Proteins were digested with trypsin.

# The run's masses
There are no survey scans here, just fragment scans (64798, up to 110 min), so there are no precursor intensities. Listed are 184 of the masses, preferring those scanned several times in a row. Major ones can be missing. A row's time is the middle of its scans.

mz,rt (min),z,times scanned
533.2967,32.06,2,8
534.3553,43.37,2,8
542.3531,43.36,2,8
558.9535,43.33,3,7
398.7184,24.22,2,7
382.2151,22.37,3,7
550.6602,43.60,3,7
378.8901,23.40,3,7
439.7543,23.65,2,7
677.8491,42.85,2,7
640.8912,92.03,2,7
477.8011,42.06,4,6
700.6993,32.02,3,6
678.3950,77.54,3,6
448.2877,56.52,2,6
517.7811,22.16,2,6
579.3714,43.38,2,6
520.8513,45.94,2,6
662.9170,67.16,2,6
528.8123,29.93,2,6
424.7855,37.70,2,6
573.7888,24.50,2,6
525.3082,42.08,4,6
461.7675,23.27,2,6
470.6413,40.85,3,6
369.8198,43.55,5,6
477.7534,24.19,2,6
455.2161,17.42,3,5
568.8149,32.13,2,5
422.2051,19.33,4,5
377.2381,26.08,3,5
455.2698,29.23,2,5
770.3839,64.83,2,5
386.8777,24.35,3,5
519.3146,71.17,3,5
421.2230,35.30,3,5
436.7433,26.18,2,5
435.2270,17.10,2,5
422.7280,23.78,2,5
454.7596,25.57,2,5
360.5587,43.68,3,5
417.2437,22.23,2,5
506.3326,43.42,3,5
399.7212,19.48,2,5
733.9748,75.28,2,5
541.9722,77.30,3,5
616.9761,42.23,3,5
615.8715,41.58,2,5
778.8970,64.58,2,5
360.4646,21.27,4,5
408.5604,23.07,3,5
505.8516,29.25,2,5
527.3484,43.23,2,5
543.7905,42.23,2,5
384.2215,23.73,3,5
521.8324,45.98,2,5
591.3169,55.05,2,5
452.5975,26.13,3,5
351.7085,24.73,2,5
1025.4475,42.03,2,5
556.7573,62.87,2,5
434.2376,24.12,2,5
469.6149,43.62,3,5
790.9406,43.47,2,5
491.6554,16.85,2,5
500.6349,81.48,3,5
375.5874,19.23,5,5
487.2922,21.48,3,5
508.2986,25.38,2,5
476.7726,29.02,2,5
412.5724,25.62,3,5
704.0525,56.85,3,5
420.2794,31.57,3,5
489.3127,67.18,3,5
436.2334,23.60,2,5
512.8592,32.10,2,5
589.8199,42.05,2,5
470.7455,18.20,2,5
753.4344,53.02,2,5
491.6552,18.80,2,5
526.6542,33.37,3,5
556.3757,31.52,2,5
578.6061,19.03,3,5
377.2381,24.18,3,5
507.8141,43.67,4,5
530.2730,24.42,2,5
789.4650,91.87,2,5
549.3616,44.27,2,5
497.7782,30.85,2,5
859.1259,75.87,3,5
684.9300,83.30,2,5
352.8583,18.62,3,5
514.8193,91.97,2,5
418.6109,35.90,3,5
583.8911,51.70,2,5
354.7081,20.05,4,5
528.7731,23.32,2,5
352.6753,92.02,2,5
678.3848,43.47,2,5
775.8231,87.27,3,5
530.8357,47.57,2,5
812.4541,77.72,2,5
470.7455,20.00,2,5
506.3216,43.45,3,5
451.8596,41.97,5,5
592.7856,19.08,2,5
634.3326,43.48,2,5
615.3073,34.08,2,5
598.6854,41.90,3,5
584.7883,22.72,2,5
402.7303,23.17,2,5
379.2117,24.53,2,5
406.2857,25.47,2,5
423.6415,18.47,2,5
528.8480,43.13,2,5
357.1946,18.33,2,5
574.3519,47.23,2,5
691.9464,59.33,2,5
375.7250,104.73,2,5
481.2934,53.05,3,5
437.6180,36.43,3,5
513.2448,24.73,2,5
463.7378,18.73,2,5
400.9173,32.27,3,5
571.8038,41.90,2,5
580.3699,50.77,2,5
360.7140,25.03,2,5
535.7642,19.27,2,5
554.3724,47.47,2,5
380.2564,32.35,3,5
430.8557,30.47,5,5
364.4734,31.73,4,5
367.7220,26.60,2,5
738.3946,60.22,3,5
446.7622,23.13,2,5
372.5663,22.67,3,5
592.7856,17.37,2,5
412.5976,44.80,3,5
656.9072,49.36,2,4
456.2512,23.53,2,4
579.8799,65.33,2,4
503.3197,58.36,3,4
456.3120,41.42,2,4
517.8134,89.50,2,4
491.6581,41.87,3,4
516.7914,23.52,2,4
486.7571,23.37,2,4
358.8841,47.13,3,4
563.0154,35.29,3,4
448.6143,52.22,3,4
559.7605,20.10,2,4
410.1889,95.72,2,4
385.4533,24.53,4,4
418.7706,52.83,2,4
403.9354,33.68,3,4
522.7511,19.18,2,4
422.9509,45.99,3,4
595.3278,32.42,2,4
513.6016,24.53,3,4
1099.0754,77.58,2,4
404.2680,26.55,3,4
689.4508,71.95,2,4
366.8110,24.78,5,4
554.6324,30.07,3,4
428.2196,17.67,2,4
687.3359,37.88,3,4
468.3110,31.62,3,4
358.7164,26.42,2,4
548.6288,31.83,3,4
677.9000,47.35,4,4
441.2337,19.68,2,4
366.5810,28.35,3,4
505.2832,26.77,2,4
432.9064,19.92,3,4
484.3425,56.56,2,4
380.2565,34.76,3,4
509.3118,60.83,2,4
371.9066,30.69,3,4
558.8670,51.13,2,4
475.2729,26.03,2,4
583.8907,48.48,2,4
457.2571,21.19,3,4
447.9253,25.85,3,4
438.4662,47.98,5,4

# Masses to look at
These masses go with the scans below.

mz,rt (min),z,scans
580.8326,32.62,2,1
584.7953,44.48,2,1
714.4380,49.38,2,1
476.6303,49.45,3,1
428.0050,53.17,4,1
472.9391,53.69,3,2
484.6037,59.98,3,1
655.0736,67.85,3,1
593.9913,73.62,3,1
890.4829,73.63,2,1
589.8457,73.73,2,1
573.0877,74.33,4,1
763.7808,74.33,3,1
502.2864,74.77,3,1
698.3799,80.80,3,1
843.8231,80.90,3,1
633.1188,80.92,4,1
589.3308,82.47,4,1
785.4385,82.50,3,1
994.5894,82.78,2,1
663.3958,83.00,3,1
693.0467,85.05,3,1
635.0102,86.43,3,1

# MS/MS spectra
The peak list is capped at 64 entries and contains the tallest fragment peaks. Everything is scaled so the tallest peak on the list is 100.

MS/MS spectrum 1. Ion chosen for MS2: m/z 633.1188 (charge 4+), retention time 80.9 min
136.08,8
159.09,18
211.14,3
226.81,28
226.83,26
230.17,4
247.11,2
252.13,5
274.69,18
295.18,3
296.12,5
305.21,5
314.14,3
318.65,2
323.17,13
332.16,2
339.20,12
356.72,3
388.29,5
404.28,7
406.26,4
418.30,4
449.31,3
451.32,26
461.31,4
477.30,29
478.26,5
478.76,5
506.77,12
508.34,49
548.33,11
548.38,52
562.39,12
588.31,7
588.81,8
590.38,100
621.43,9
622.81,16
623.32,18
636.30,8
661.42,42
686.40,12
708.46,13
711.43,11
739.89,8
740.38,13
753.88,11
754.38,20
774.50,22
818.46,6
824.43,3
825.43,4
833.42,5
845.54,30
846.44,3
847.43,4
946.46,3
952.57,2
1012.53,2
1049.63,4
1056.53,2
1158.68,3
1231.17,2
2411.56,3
What each peak is:
548.38: y2
661.42: b4
845.54: b6
451.32: y1
774.50: b5
274.69: y2^2
323.17: PGPA internal
686.40: y10^2
339.20: PLQ internal
711.43: y3
548.33: b3
136.08: imm. Y
404.28: b1
252.13: PGP internal
296.12: PSE-H2O internal
305.21: intact tag
1049.63: y6
461.31: b2
314.14: PSE internal
1158.68: b9
952.57: y5
Peptide: [TMTpro]-VGSILAPSEPGPAPLQYPK[TMTpro] (high, 99%)
Probable co-eluting peptide: [TMTpro]-GVIDEHGYSPFWQSLGK[TMTpro]/4 at m/z 632.84, with y2 508.34, y3 621.43, y4 708.46, b5 818.46, b7 1012.53

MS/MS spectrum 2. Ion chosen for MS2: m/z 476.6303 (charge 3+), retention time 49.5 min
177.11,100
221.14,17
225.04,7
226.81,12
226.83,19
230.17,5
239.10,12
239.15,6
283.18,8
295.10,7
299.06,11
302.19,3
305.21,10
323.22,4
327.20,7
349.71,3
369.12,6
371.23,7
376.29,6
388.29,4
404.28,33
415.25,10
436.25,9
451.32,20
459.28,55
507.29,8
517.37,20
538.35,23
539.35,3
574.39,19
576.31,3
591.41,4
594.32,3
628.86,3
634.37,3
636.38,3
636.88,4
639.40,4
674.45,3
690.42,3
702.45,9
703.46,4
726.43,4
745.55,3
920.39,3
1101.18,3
What each peak is:
404.28: b1
538.35: y2
451.32: y1
517.37: b2
574.39: b3
305.21: intact tag
702.45: b4
376.29: a1
639.40: y3
726.43: y4
674.45: a4
Peptide: [TMTpro]-VLGQSTSK[TMTpro] (high, 99%)

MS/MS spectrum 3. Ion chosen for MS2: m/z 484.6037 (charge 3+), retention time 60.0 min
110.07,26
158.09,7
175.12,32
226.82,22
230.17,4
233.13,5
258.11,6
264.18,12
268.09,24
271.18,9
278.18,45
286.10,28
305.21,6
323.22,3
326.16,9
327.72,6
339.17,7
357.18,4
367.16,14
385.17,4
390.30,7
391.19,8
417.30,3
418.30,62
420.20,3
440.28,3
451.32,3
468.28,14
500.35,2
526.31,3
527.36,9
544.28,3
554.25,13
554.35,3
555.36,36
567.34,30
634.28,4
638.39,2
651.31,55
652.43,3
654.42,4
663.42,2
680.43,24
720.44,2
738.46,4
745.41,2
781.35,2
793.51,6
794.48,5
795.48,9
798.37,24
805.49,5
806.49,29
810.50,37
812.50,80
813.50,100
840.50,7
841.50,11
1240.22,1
What each peak is:
418.30: b1
651.31: y5
278.18: b2^2
555.36: b2
175.12: y1
110.07: imm. H
798.37: y6
554.25: y4
527.36: a2
326.16: y5^2
391.19: y3
390.30: a1
158.09: y1-NH3
327.72: b3^2
305.21: intact tag
654.42: b3
634.28: y5-NH3
781.35: y6-NH3
Peptide: [TMTpro]-LHVFPYSER (medium, 70%) or [TMTpro]-IHVFPYSER (very low, 30%)

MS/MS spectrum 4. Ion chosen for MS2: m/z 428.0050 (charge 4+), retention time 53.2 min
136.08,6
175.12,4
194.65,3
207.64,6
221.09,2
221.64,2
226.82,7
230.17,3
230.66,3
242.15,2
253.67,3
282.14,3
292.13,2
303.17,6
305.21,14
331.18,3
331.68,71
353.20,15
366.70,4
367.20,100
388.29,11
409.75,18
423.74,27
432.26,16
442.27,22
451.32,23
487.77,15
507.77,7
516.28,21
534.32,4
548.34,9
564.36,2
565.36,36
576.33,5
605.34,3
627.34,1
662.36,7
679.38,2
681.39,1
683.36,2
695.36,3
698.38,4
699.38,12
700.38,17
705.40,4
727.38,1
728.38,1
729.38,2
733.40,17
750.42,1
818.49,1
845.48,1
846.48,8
What each peak is:
367.20: b4^2
331.68: b3^2
565.36: y2
423.74: b5^2
451.32: y1
442.27: b1
516.28: b7^2
733.40: b4
487.77: b6^2
305.21: intact tag
548.34: y2-NH3
846.48: b5
507.77: b7-NH3^2
662.36: b3
303.17: b2^2
136.08: imm. Y
705.40: a4
605.34: b2
221.64: b1^2
221.09: YG internal
242.15: LQ internal
292.13: YGA internal
818.49: a5
Peptide: [TMTpro]-HYGALQGLNK[TMTpro] (high, 99%)

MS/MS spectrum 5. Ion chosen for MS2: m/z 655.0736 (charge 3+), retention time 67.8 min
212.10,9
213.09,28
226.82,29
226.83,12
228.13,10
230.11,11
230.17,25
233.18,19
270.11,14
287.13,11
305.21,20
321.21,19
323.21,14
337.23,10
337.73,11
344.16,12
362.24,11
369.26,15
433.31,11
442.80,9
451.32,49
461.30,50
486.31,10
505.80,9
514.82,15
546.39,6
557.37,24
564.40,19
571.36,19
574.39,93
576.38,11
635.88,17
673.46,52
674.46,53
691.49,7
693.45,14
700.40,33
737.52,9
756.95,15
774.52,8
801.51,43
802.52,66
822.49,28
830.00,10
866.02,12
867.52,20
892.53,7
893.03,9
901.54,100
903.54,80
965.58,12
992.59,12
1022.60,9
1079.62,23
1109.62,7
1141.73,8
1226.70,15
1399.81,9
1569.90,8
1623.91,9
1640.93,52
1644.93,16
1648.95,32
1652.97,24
What each peak is:
451.32: y1
700.40: b7^2
822.49: y4
1079.62: y7
305.21: intact tag
571.36: b5^2
564.40: y2
635.88: b6^2
1226.70: y8
514.82: b4^2
756.95: b8^2
369.26: b1^2
693.45: y3
992.59: y6
433.31: y1-H2O
486.31: b3^2
442.80: b2^2
737.52: b1
1399.81: b7
1141.73: b5
546.39: y2-H2O
Peptide: [TMTpro]-K[TMTpro]FSGIEELK[TMTpro] (high, 99%)

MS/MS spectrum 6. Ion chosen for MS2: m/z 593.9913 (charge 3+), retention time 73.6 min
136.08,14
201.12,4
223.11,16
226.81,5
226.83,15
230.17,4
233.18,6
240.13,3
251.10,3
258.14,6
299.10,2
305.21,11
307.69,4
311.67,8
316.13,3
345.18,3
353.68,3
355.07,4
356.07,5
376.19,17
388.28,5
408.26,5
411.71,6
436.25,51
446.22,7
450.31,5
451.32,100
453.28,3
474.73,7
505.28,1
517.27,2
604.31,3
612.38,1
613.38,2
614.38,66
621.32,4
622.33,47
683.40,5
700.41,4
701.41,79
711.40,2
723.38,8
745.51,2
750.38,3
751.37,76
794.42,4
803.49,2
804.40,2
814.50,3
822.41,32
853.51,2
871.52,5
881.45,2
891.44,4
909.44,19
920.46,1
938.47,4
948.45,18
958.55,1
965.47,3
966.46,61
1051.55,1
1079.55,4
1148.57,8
What each peak is:
451.32: y1
701.41: y3
751.37: b3
614.38: y2
966.46: b6
436.25: b1
622.33: b2
822.41: b4
909.44: b5
948.45: b6-H2O
223.11: SY-CO internal
136.08: imm. Y
305.21: intact tag
723.38: a3
1148.57: b8-H2O
258.14: SGL internal
683.40: y3-H2O
871.52: y5
408.26: a1
794.42: a4
891.44: b5-H2O
307.69: y2^2
201.12: LS internal
1079.55: b7
938.47: a6
814.50: y4
251.10: SY internal
316.13: WE internal
345.18: SGLS internal
240.13: SGL-H2O internal
881.45: a5
804.40: b4-H2O
853.51: y5-H2O
958.55: y6
1051.55: a7
Peptide: [TMTpro]-MWEASGLSYK[TMTpro] (high, 99%)

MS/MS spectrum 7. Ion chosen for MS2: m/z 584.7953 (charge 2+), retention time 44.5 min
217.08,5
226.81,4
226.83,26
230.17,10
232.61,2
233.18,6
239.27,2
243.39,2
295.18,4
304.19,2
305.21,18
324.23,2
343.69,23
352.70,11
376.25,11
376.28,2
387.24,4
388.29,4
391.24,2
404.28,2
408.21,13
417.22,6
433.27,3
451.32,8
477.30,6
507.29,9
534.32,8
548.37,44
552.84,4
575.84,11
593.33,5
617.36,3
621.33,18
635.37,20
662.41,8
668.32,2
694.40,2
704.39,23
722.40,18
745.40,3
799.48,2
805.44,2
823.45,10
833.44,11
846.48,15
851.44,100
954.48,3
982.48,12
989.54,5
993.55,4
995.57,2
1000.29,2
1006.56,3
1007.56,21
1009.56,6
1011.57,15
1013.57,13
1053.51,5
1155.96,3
What each peak is:
851.44: b6
704.39: b5-H2O
635.37: b4
722.40: b5
305.21: intact tag
982.48: b7
376.25: b1
833.44: b6-H2O
823.45: a6
534.32: b3
477.30: b2
1053.51: b8
617.36: b4-H2O
694.40: a5
Peptide: [TMTpro]-ATGTSEMAP (high, 99%)

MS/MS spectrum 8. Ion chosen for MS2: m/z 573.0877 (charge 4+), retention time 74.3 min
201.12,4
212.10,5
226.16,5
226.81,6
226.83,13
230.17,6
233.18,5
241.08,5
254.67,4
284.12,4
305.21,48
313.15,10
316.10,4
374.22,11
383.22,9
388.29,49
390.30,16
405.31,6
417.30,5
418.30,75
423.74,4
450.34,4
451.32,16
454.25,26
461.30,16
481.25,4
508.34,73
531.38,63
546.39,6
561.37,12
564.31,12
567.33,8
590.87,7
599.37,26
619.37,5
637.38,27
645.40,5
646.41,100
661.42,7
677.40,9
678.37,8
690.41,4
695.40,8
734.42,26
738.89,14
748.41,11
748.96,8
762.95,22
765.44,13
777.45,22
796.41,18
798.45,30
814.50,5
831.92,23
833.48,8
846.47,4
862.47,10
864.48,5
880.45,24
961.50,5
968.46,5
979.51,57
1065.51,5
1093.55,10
What each peak is:
646.41: b3
418.30: b1
508.34: y2
531.38: b2
979.51: b6
305.21: intact tag
637.38: y3
599.37: y5^2
777.45: b4
762.95: b8^2
390.30: a1
451.32: y1
765.44: y4
561.37: K[TMTpro]Q internal
748.41: y4-NH3
374.22: y4-H2O^2
590.87: y5-NH3^2
661.42: DLK[TMTpro] internal
546.39: LK[TMTpro] internal
961.50: b6-H2O
864.48: b5
226.16: y1^2
619.37: y3-H2O
846.47: b5-H2O
254.67: y2^2
690.41: K[TMTpro]QE internal
Peptide: [TMTpro]-ILDMSDLK[TMTpro]QEGK[TMTpro] (high, 99%)

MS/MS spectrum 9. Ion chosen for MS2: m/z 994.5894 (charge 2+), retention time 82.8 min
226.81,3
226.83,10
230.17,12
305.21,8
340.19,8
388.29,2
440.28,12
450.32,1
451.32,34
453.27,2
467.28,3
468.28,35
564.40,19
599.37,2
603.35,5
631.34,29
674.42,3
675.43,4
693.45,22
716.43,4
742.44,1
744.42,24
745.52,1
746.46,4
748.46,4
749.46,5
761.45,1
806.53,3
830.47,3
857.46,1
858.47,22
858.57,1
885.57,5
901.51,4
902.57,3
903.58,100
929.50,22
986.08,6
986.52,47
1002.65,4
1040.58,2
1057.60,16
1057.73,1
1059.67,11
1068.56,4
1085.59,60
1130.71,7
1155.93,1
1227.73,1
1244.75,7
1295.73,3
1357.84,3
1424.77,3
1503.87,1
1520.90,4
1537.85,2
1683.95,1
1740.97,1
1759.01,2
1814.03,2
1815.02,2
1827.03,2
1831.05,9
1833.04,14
What each peak is:
903.58: y5
1085.59: b7
986.52: b6
468.28: b1
451.32: y1
631.34: b2
744.42: b3
858.47: b4
693.45: y3
929.50: b5
564.40: y2
1057.60: a7
440.28: a1
1059.67: y7
305.21: intact tag
340.19: PIE internal
1244.75: y9
1130.71: y8
986.08: precursor-NH3^2
603.35: a2
885.57: y5-H2O
1068.56: b7-NH3
675.43: y3-H2O
716.43: a3
1520.90: y11
901.51: a5
1002.65: y6
1424.77: b10
806.53: y4
1295.73: b9
1357.84: y10
830.47: a4
453.27: PIEI internal
1537.85: b11
1227.73: y9-NH3
1503.87: y11-NH3
Peptide: [TMTpro]-YYLNAGVPIEIK[TMTpro] (high, 99%)

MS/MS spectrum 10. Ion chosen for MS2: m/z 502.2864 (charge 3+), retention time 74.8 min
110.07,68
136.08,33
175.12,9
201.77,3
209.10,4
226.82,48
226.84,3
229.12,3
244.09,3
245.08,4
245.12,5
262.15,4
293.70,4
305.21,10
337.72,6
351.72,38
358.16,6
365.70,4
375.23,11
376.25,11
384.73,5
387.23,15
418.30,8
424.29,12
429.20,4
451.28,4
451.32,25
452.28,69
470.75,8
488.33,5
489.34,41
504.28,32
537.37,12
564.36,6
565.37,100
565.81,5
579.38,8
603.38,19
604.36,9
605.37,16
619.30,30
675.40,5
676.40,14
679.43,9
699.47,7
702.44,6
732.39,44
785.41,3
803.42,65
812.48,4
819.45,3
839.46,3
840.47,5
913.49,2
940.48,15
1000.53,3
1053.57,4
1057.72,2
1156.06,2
What each peak is:
565.37: b2
452.28: b1
110.07: imm. H
803.42: y7
732.39: y6
351.72: b3^2
504.28: y4
619.30: y5
940.48: y8
387.23: b4^2
537.37: a2
424.29: a1
375.23: y3
305.21: intact tag
175.12: y1
470.75: y8^2
358.16: LDE internal
565.81: b7^2
245.12: y2-NH3
429.20: ALDE internal
209.10: HA internal
262.15: y2
1053.57: y9
245.08: DE internal
229.12: LD internal
785.41: y7-H2O
Peptide: [TMTpro]-FIHALDELSR (high, 99%)

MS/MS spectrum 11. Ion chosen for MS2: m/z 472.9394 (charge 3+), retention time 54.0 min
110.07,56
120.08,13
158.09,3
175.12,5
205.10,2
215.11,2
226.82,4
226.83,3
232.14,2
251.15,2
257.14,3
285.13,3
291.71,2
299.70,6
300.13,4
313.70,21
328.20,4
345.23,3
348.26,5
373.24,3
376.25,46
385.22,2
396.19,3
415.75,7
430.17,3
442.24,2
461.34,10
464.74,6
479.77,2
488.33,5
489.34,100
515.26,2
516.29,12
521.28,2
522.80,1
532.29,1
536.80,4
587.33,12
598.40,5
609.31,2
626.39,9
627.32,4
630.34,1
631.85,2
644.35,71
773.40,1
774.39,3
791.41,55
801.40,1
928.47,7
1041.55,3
What each peak is:
489.34: b2
644.35: y7
110.07: imm. H
791.41: y8
376.25: b1
313.70: b3^2
120.08: imm. F
516.29: y5
587.33: y6
461.34: a2
626.39: b3
415.75: b5^2
928.47: y9
464.74: y9^2
598.40: a3
175.12: y1
348.26: a1
627.32: y7-NH3
300.13: GAGN internal
536.80: b8^2
328.20: y3-NH3
257.14: HF-CO internal
285.13: HF internal
345.23: y3
774.39: y8-NH3
158.09: y1-NH3
1041.55: y10
442.24: y4-NH3
479.77: b7^2
232.14: y2
521.28: y10^2
205.10: FG internal
251.15: LH internal
215.11: y2-NH3
Peptide: [TMTpro]-ALHFGAGNIGR (high, 99%)

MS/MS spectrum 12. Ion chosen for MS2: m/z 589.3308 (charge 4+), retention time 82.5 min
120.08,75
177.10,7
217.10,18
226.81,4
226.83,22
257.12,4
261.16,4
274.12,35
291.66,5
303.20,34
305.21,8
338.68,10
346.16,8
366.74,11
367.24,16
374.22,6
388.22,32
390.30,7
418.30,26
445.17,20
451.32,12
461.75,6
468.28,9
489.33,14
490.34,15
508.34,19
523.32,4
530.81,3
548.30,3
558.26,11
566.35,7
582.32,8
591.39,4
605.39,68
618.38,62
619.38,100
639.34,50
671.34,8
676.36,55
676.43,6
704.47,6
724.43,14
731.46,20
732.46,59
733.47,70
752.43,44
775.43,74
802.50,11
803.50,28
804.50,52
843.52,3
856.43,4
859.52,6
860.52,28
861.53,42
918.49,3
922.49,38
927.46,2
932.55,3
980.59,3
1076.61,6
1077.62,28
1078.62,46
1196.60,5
What each peak is:
605.39: y3
639.34: b3
752.43: b4
303.20: y3^2
508.34: y2
724.43: a4
451.32: y1
468.28: b1
582.32: b2
305.21: intact tag
676.43: y4
1196.60: b8
523.32: y8^2
918.49: b6-H2O
932.55: y7
Peptide: [TMTpro]-YNGLPSMEILGQAAPGK[TMTpro] (high, 99%)

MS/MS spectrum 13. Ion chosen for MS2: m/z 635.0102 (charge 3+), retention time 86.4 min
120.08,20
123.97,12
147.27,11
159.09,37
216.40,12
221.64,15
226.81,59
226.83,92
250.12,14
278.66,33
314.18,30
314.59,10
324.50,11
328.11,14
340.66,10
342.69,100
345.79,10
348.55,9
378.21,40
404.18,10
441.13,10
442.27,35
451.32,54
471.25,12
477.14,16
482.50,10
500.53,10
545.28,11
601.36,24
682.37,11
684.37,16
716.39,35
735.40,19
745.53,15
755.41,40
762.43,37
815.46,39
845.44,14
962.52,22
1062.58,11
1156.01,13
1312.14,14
What each peak is:
342.69: b4^2
378.21: b5^2
755.41: b5
815.46: y7
159.09: imm. W
716.39: y6
442.27: b1
278.66: b2^2
314.18: b3^2
601.36: y5
962.52: y8
120.08: imm. F
684.37: b4
221.64: b1^2
471.25: b6^2
Peptide: [TMTpro]-HNAGAWFVDLLAER (high, 99%)

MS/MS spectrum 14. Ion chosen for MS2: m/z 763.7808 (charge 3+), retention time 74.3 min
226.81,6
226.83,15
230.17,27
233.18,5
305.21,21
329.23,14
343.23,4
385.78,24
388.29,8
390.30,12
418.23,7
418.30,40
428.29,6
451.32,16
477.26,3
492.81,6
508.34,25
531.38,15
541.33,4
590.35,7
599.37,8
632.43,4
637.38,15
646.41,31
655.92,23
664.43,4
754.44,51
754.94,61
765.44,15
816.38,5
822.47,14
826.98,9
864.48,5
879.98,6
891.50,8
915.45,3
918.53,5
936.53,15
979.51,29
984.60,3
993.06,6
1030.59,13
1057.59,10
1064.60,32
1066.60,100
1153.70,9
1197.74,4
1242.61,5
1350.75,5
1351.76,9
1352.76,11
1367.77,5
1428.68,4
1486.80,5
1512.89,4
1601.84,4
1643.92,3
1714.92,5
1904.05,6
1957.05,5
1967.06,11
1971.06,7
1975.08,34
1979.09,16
Same neutral mass as scan 8, in a different charge state and at about the same time. The peaks in common include that scan's b3, b5, b6, y1, y2, y3, y4 and y5^2.
What each peak is:
754.94: b8-NH3^2 M+1
754.44: b8-NH3^2
418.30: b1
646.41: b3
979.51: b6
508.34: y2
655.92: y6^2
305.21: intact tag
451.32: y1
936.53: y11^2
531.38: b2
637.38: y3
765.44: y4
822.47: y9^2
390.30: a1
826.98: b9^2
891.50: b10^2
599.37: y5^2
879.98: y10^2
864.48: b5
1197.74: y5
1512.89: y8
1643.92: y9
Peptide: [TMTpro]-ILDMSDLK[TMTpro]QEGK[TMTpro] (high, 99%)

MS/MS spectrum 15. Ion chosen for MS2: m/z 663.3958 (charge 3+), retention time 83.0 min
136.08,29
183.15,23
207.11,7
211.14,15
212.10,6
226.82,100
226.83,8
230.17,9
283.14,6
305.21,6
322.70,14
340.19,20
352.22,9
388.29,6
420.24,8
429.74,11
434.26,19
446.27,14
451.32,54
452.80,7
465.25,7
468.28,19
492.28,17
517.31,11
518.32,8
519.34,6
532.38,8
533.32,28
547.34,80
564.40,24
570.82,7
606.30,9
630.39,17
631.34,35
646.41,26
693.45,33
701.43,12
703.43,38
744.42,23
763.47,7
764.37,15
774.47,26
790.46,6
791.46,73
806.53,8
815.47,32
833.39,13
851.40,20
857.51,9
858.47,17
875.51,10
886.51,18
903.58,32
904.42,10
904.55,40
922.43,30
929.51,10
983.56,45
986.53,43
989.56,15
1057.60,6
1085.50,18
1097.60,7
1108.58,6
Same neutral mass as scan 9, at another charge and at about the same time. Recurring here: that scan's b4, b5, b6, y1, y2, y3, y4 and y5.
What each peak is:
451.32: y1
986.53: b6
631.34: b2
693.45: y3
903.58: y5
136.08: imm. Y
564.40: y2
744.42: b3
340.19: PIE internal
468.28: b1
858.47: b4
929.51: b5
806.53: y4
305.21: intact tag
Peptide: [TMTpro]-YYLNAGVPIEIK[TMTpro] (high, 99%)

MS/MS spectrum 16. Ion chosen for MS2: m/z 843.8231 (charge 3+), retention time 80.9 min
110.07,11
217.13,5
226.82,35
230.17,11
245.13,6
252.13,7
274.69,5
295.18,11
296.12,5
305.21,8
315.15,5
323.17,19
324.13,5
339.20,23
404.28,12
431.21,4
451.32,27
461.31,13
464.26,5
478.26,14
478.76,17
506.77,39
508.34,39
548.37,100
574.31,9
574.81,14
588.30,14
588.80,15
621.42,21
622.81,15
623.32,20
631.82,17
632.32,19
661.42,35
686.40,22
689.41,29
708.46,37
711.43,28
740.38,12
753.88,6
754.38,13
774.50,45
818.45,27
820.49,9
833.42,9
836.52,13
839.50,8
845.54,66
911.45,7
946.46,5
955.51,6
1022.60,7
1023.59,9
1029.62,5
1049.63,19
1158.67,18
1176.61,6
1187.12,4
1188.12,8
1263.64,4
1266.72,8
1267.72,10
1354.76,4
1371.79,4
The same neutral mass as scan 1, at another charge and at about the same time. The peaks in common include that scan's b6, b9, y1, y2, y2^2, y3, y6 and y10^2.
What each peak is:
548.37: y2
845.54: b6
774.50: b5
661.42: b4
711.43: y3
451.32: y1
339.20: PLQ internal
686.40: y10^2
1049.63: y6
323.17: PGPA internal
1158.67: b9
461.31: b2
404.28: b1
839.50: y4
305.21: intact tag
252.13: PGP internal
274.69: y2^2
1029.62: b8
1371.79: y10
1354.76: y10-NH3
Peptide: [TMTpro]-VGSILAPSEPGPAPLQYPK[TMTpro] (high, 99%)
Probable co-eluting peptide: [TMTpro]-GVIDEHGYSPFWQSLGK[TMTpro]/3 at m/z 843.45, with y2 508.34, y3 621.42, b4 689.41, y4 708.46, b5 818.45, y5 836.52, b6 955.51, y6 1022.60, y8 1266.72

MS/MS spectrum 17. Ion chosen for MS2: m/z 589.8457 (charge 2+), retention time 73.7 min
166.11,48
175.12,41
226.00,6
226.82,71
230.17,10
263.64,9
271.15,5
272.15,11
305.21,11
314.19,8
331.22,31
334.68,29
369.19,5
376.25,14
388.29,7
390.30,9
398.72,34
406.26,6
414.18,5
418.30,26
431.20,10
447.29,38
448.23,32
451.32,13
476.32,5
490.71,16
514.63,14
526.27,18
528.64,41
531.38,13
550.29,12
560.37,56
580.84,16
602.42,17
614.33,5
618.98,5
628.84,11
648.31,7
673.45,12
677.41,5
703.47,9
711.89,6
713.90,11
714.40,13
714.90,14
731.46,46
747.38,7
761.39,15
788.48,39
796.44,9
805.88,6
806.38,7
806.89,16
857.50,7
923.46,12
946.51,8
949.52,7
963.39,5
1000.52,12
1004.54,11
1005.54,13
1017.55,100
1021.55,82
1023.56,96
What each peak is:
731.46: b4
175.12: y1
448.23: y3
418.30: b1
602.42: b3
580.84: precursor-H2O^2
761.39: y6
531.38: b2
305.21: intact tag
431.20: y3-NH3
703.47: a4
390.30: a1
648.31: y5
Peptide: [TMTpro]-LLAEWSR (fairly high, 90%)

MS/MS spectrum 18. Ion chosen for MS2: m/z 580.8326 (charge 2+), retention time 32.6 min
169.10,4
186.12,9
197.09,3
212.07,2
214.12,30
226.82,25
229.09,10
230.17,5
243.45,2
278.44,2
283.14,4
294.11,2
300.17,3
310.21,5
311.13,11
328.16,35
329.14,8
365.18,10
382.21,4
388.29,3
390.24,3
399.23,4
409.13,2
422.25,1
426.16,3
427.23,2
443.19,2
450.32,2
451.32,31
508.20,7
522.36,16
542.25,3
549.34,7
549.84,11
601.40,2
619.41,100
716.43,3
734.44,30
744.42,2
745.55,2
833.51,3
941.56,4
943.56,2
What each peak is:
619.41: y3
328.16: b3
451.32: y1
734.44: y4
214.12: b2
522.36: y2
311.13: b3-NH3
229.09: NN internal
186.12: a2
329.14: NVD internal
399.23: a4
169.10: PA internal
197.09: b2-NH3
833.51: y5
716.43: y4-H2O
300.17: a3
542.25: b5
443.19: NNVD internal
427.23: b4
601.40: y3-H2O
Peptide: VNNVDPAK[TMTpro] (high, 99%)

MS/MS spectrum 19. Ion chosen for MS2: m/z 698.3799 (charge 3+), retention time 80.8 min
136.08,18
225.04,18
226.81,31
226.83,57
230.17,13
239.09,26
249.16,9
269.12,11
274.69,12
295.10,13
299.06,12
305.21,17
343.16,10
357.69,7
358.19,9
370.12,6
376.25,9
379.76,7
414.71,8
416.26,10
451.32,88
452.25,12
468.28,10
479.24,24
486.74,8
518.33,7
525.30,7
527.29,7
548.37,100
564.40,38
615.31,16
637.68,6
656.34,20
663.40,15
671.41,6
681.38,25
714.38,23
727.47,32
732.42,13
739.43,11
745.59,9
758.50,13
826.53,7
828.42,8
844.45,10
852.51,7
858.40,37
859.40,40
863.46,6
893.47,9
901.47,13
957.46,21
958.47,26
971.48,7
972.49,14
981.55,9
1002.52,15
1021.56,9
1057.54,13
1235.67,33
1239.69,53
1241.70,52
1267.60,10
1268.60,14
What each peak is:
548.37: y2
451.32: y1
714.38: b3
957.46: b5
136.08: imm. Y
305.21: intact tag
615.31: b2
663.40: y3
274.69: y2^2
452.25: b1
343.16: VNE internal
893.47: b5-CH4SO
828.42: b4
Peptide: [TMTpro]-M[Oxidation]YVNEVFGGLDPK[TMTpro] (high, 99%)
Probable co-eluting peptide: [TMTpro]-AYSLLEQLR/2 at m/z 698.91, with y3 416.26, b4 739.43, b5 852.51, b6 981.55, y8 1021.56

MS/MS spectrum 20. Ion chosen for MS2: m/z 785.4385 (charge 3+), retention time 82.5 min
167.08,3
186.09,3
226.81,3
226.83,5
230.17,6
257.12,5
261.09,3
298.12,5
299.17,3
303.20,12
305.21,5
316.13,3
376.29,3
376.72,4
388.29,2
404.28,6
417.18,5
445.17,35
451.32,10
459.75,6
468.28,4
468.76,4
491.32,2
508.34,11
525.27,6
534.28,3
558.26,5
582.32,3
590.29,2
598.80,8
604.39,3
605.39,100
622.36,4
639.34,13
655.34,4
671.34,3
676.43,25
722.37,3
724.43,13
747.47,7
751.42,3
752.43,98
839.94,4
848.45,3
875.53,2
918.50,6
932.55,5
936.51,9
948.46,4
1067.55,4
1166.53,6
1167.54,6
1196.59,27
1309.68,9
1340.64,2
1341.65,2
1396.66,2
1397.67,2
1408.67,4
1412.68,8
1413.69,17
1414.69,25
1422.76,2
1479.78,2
Same neutral mass as scan 12, at another charge and at about the same time. Shared peaks include scan 12's b4, b8, y1, y2, y3, y3^2, y4 and y7.
What each peak is:
605.39: y3
752.43: b4
445.17: PSME internal
1196.59: b8
676.43: y4
639.34: b3
724.43: a4
303.20: y3^2
508.34: y2
451.32: y1
1309.68: b9
936.51: b6
747.47: y5
918.50: b6-H2O
558.26: PSMEI internal
932.55: y7
257.12: GQA internal
305.21: intact tag
298.12: PSM-H2O internal
468.28: b1
1067.55: b7
299.17: LGQ internal
186.09: GQ internal
261.09: ME internal
582.32: b2
671.34: PSMEIL internal
316.13: PSM internal
491.32: y2-NH3
1422.76: b10
1479.78: b11
875.53: y6
Peptide: [TMTpro]-YNGLPSMEILGQAAPGK[TMTpro] (high, 99%)

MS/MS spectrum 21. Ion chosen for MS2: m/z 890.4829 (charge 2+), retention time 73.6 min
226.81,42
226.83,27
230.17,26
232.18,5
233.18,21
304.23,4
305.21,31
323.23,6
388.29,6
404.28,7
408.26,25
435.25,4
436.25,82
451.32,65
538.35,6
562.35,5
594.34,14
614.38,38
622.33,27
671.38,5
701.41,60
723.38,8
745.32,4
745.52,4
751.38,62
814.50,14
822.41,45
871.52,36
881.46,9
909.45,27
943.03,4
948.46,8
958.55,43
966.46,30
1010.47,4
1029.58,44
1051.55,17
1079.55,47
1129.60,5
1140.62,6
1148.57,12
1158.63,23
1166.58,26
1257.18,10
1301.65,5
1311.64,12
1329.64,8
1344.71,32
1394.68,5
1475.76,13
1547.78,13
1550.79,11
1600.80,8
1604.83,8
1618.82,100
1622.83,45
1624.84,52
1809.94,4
Same neutral mass as scan 6, in a different charge state and at about the same time. Recurring here: that scan's b6, b7, y1, y2, y3, y4, y5 and y6.
What each peak is:
436.25: b1
451.32: y1
751.38: b3
701.41: y3
1079.55: b7
822.41: b4
1029.58: y7
958.55: y6
614.38: y2
871.52: y5
1344.71: y9
305.21: intact tag
966.46: b6
909.45: b5
622.33: b2
1166.58: b8
408.26: a1
1158.63: y8
1051.55: a7
814.50: y4
594.34: a2
1311.64: b9-H2O
1148.57: b8-H2O
1329.64: b9
723.38: a3
948.46: b6-H2O
1140.62: y8-H2O
1301.65: a9
Peptide: [TMTpro]-MWEASGLSYK[TMTpro] (high, 99%)

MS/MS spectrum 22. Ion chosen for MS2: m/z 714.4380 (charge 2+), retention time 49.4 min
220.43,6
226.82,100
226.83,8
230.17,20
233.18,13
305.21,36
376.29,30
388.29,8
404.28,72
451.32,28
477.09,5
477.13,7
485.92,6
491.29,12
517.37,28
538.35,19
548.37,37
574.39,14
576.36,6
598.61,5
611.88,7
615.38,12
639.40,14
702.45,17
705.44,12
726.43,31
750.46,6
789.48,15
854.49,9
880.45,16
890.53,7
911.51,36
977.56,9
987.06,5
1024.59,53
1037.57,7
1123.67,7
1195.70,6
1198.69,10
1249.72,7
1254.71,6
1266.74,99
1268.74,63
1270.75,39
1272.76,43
The same neutral mass as scan 2, in a different charge state and at about the same time. The peaks in common include that scan's b1, b2, b3, b4, y1, y2, y3 and y4.
What each peak is:
404.28: b1
1024.59: y7
911.51: y6
305.21: intact tag
726.43: y4
376.29: a1
451.32: y1
517.37: b2
538.35: y2
702.45: b4
789.48: b5
574.39: b3
639.40: y3
705.44: precursor-H2O^2
854.49: y5
977.56: b7
890.53: b6
Peptide: [TMTpro]-VLGQSTSK[TMTpro] (high, 99%)

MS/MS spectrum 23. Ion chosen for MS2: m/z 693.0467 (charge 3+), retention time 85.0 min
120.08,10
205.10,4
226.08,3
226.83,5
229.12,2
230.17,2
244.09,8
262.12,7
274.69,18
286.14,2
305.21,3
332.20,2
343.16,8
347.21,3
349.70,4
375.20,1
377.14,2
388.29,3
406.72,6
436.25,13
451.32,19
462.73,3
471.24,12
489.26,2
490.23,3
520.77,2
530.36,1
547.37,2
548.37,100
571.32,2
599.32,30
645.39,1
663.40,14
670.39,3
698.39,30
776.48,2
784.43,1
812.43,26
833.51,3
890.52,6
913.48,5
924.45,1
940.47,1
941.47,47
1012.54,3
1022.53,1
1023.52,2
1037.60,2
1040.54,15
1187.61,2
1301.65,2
Compared with scan 19, the neutral mass is about 16.00 Da lighter. Shared peaks include that scan's y1, y2, y2^2 and y3. Moved by the same mass: scan 19's b1 to 436.25, b2 to 599.32, b3 to 698.39, b4 to 812.43, b5 to 941.47.
What each peak is:
548.37: y2
941.47: b5
698.39: b3
599.32: b2
812.43: b4
451.32: y1
274.69: y2^2
1040.54: b6
663.40: y3
436.25: b1
120.08: imm. F
244.09: NE internal
343.16: VNE internal
262.12: FGG internal
890.52: y6
913.48: a5
205.10: FG internal
305.21: intact tag
670.39: a3
490.23: NEVF internal
226.08: NE-H2O internal
1012.54: a6
833.51: y5
571.32: a2
1301.65: b9
332.20: y3^2
229.12: EV internal
1037.60: y7
286.14: GLD internal
1023.52: b6-NH3
776.48: y4
1187.61: b7
645.39: y3-H2O
784.43: a4
1022.53: b6-H2O
375.20: FGGL internal
530.36: y2-H2O
Peptide: [TMTpro]-MYVNEVFGGLDPK[TMTpro] (high, 99%)

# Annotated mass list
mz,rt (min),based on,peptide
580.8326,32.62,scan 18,VNNVDPAK[TMTpro]
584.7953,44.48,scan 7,[TMTpro]-ATGTSEMAP
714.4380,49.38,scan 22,[TMTpro]-VLGQSTSK[TMTpro]
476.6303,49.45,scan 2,[TMTpro]-VLGQSTSK[TMTpro]
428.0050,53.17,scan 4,[TMTpro]-HYGALQGLNK[TMTpro]
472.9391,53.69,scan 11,[TMTpro]-ALHFGAGNIGR
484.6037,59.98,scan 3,[TMTpro]-LHVFPYSER (I or L uncertain)
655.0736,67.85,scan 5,[TMTpro]-K[TMTpro]FSGIEELK[TMTpro]
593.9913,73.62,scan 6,[TMTpro]-MWEASGLSYK[TMTpro]
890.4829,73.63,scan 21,[TMTpro]-MWEASGLSYK[TMTpro]
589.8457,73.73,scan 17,[TMTpro]-LLAEWSR
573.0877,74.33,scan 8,[TMTpro]-ILDMSDLK[TMTpro]QEGK[TMTpro]
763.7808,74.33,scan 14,[TMTpro]-ILDMSDLK[TMTpro]QEGK[TMTpro]
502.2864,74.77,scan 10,[TMTpro]-FIHALDELSR
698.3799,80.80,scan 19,[TMTpro]-M[Oxidation]YVNEVFGGLDPK[TMTpro]
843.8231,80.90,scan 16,[TMTpro]-VGSILAPSEPGPAPLQYPK[TMTpro]
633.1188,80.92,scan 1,[TMTpro]-VGSILAPSEPGPAPLQYPK[TMTpro]
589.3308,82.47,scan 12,[TMTpro]-YNGLPSMEILGQAAPGK[TMTpro]
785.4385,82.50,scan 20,[TMTpro]-YNGLPSMEILGQAAPGK[TMTpro]
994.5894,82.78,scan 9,[TMTpro]-YYLNAGVPIEIK[TMTpro]
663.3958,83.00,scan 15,[TMTpro]-YYLNAGVPIEIK[TMTpro]
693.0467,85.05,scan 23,[TMTpro]-MYVNEVFGGLDPK[TMTpro]
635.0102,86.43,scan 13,[TMTpro]-HNAGAWFVDLLAER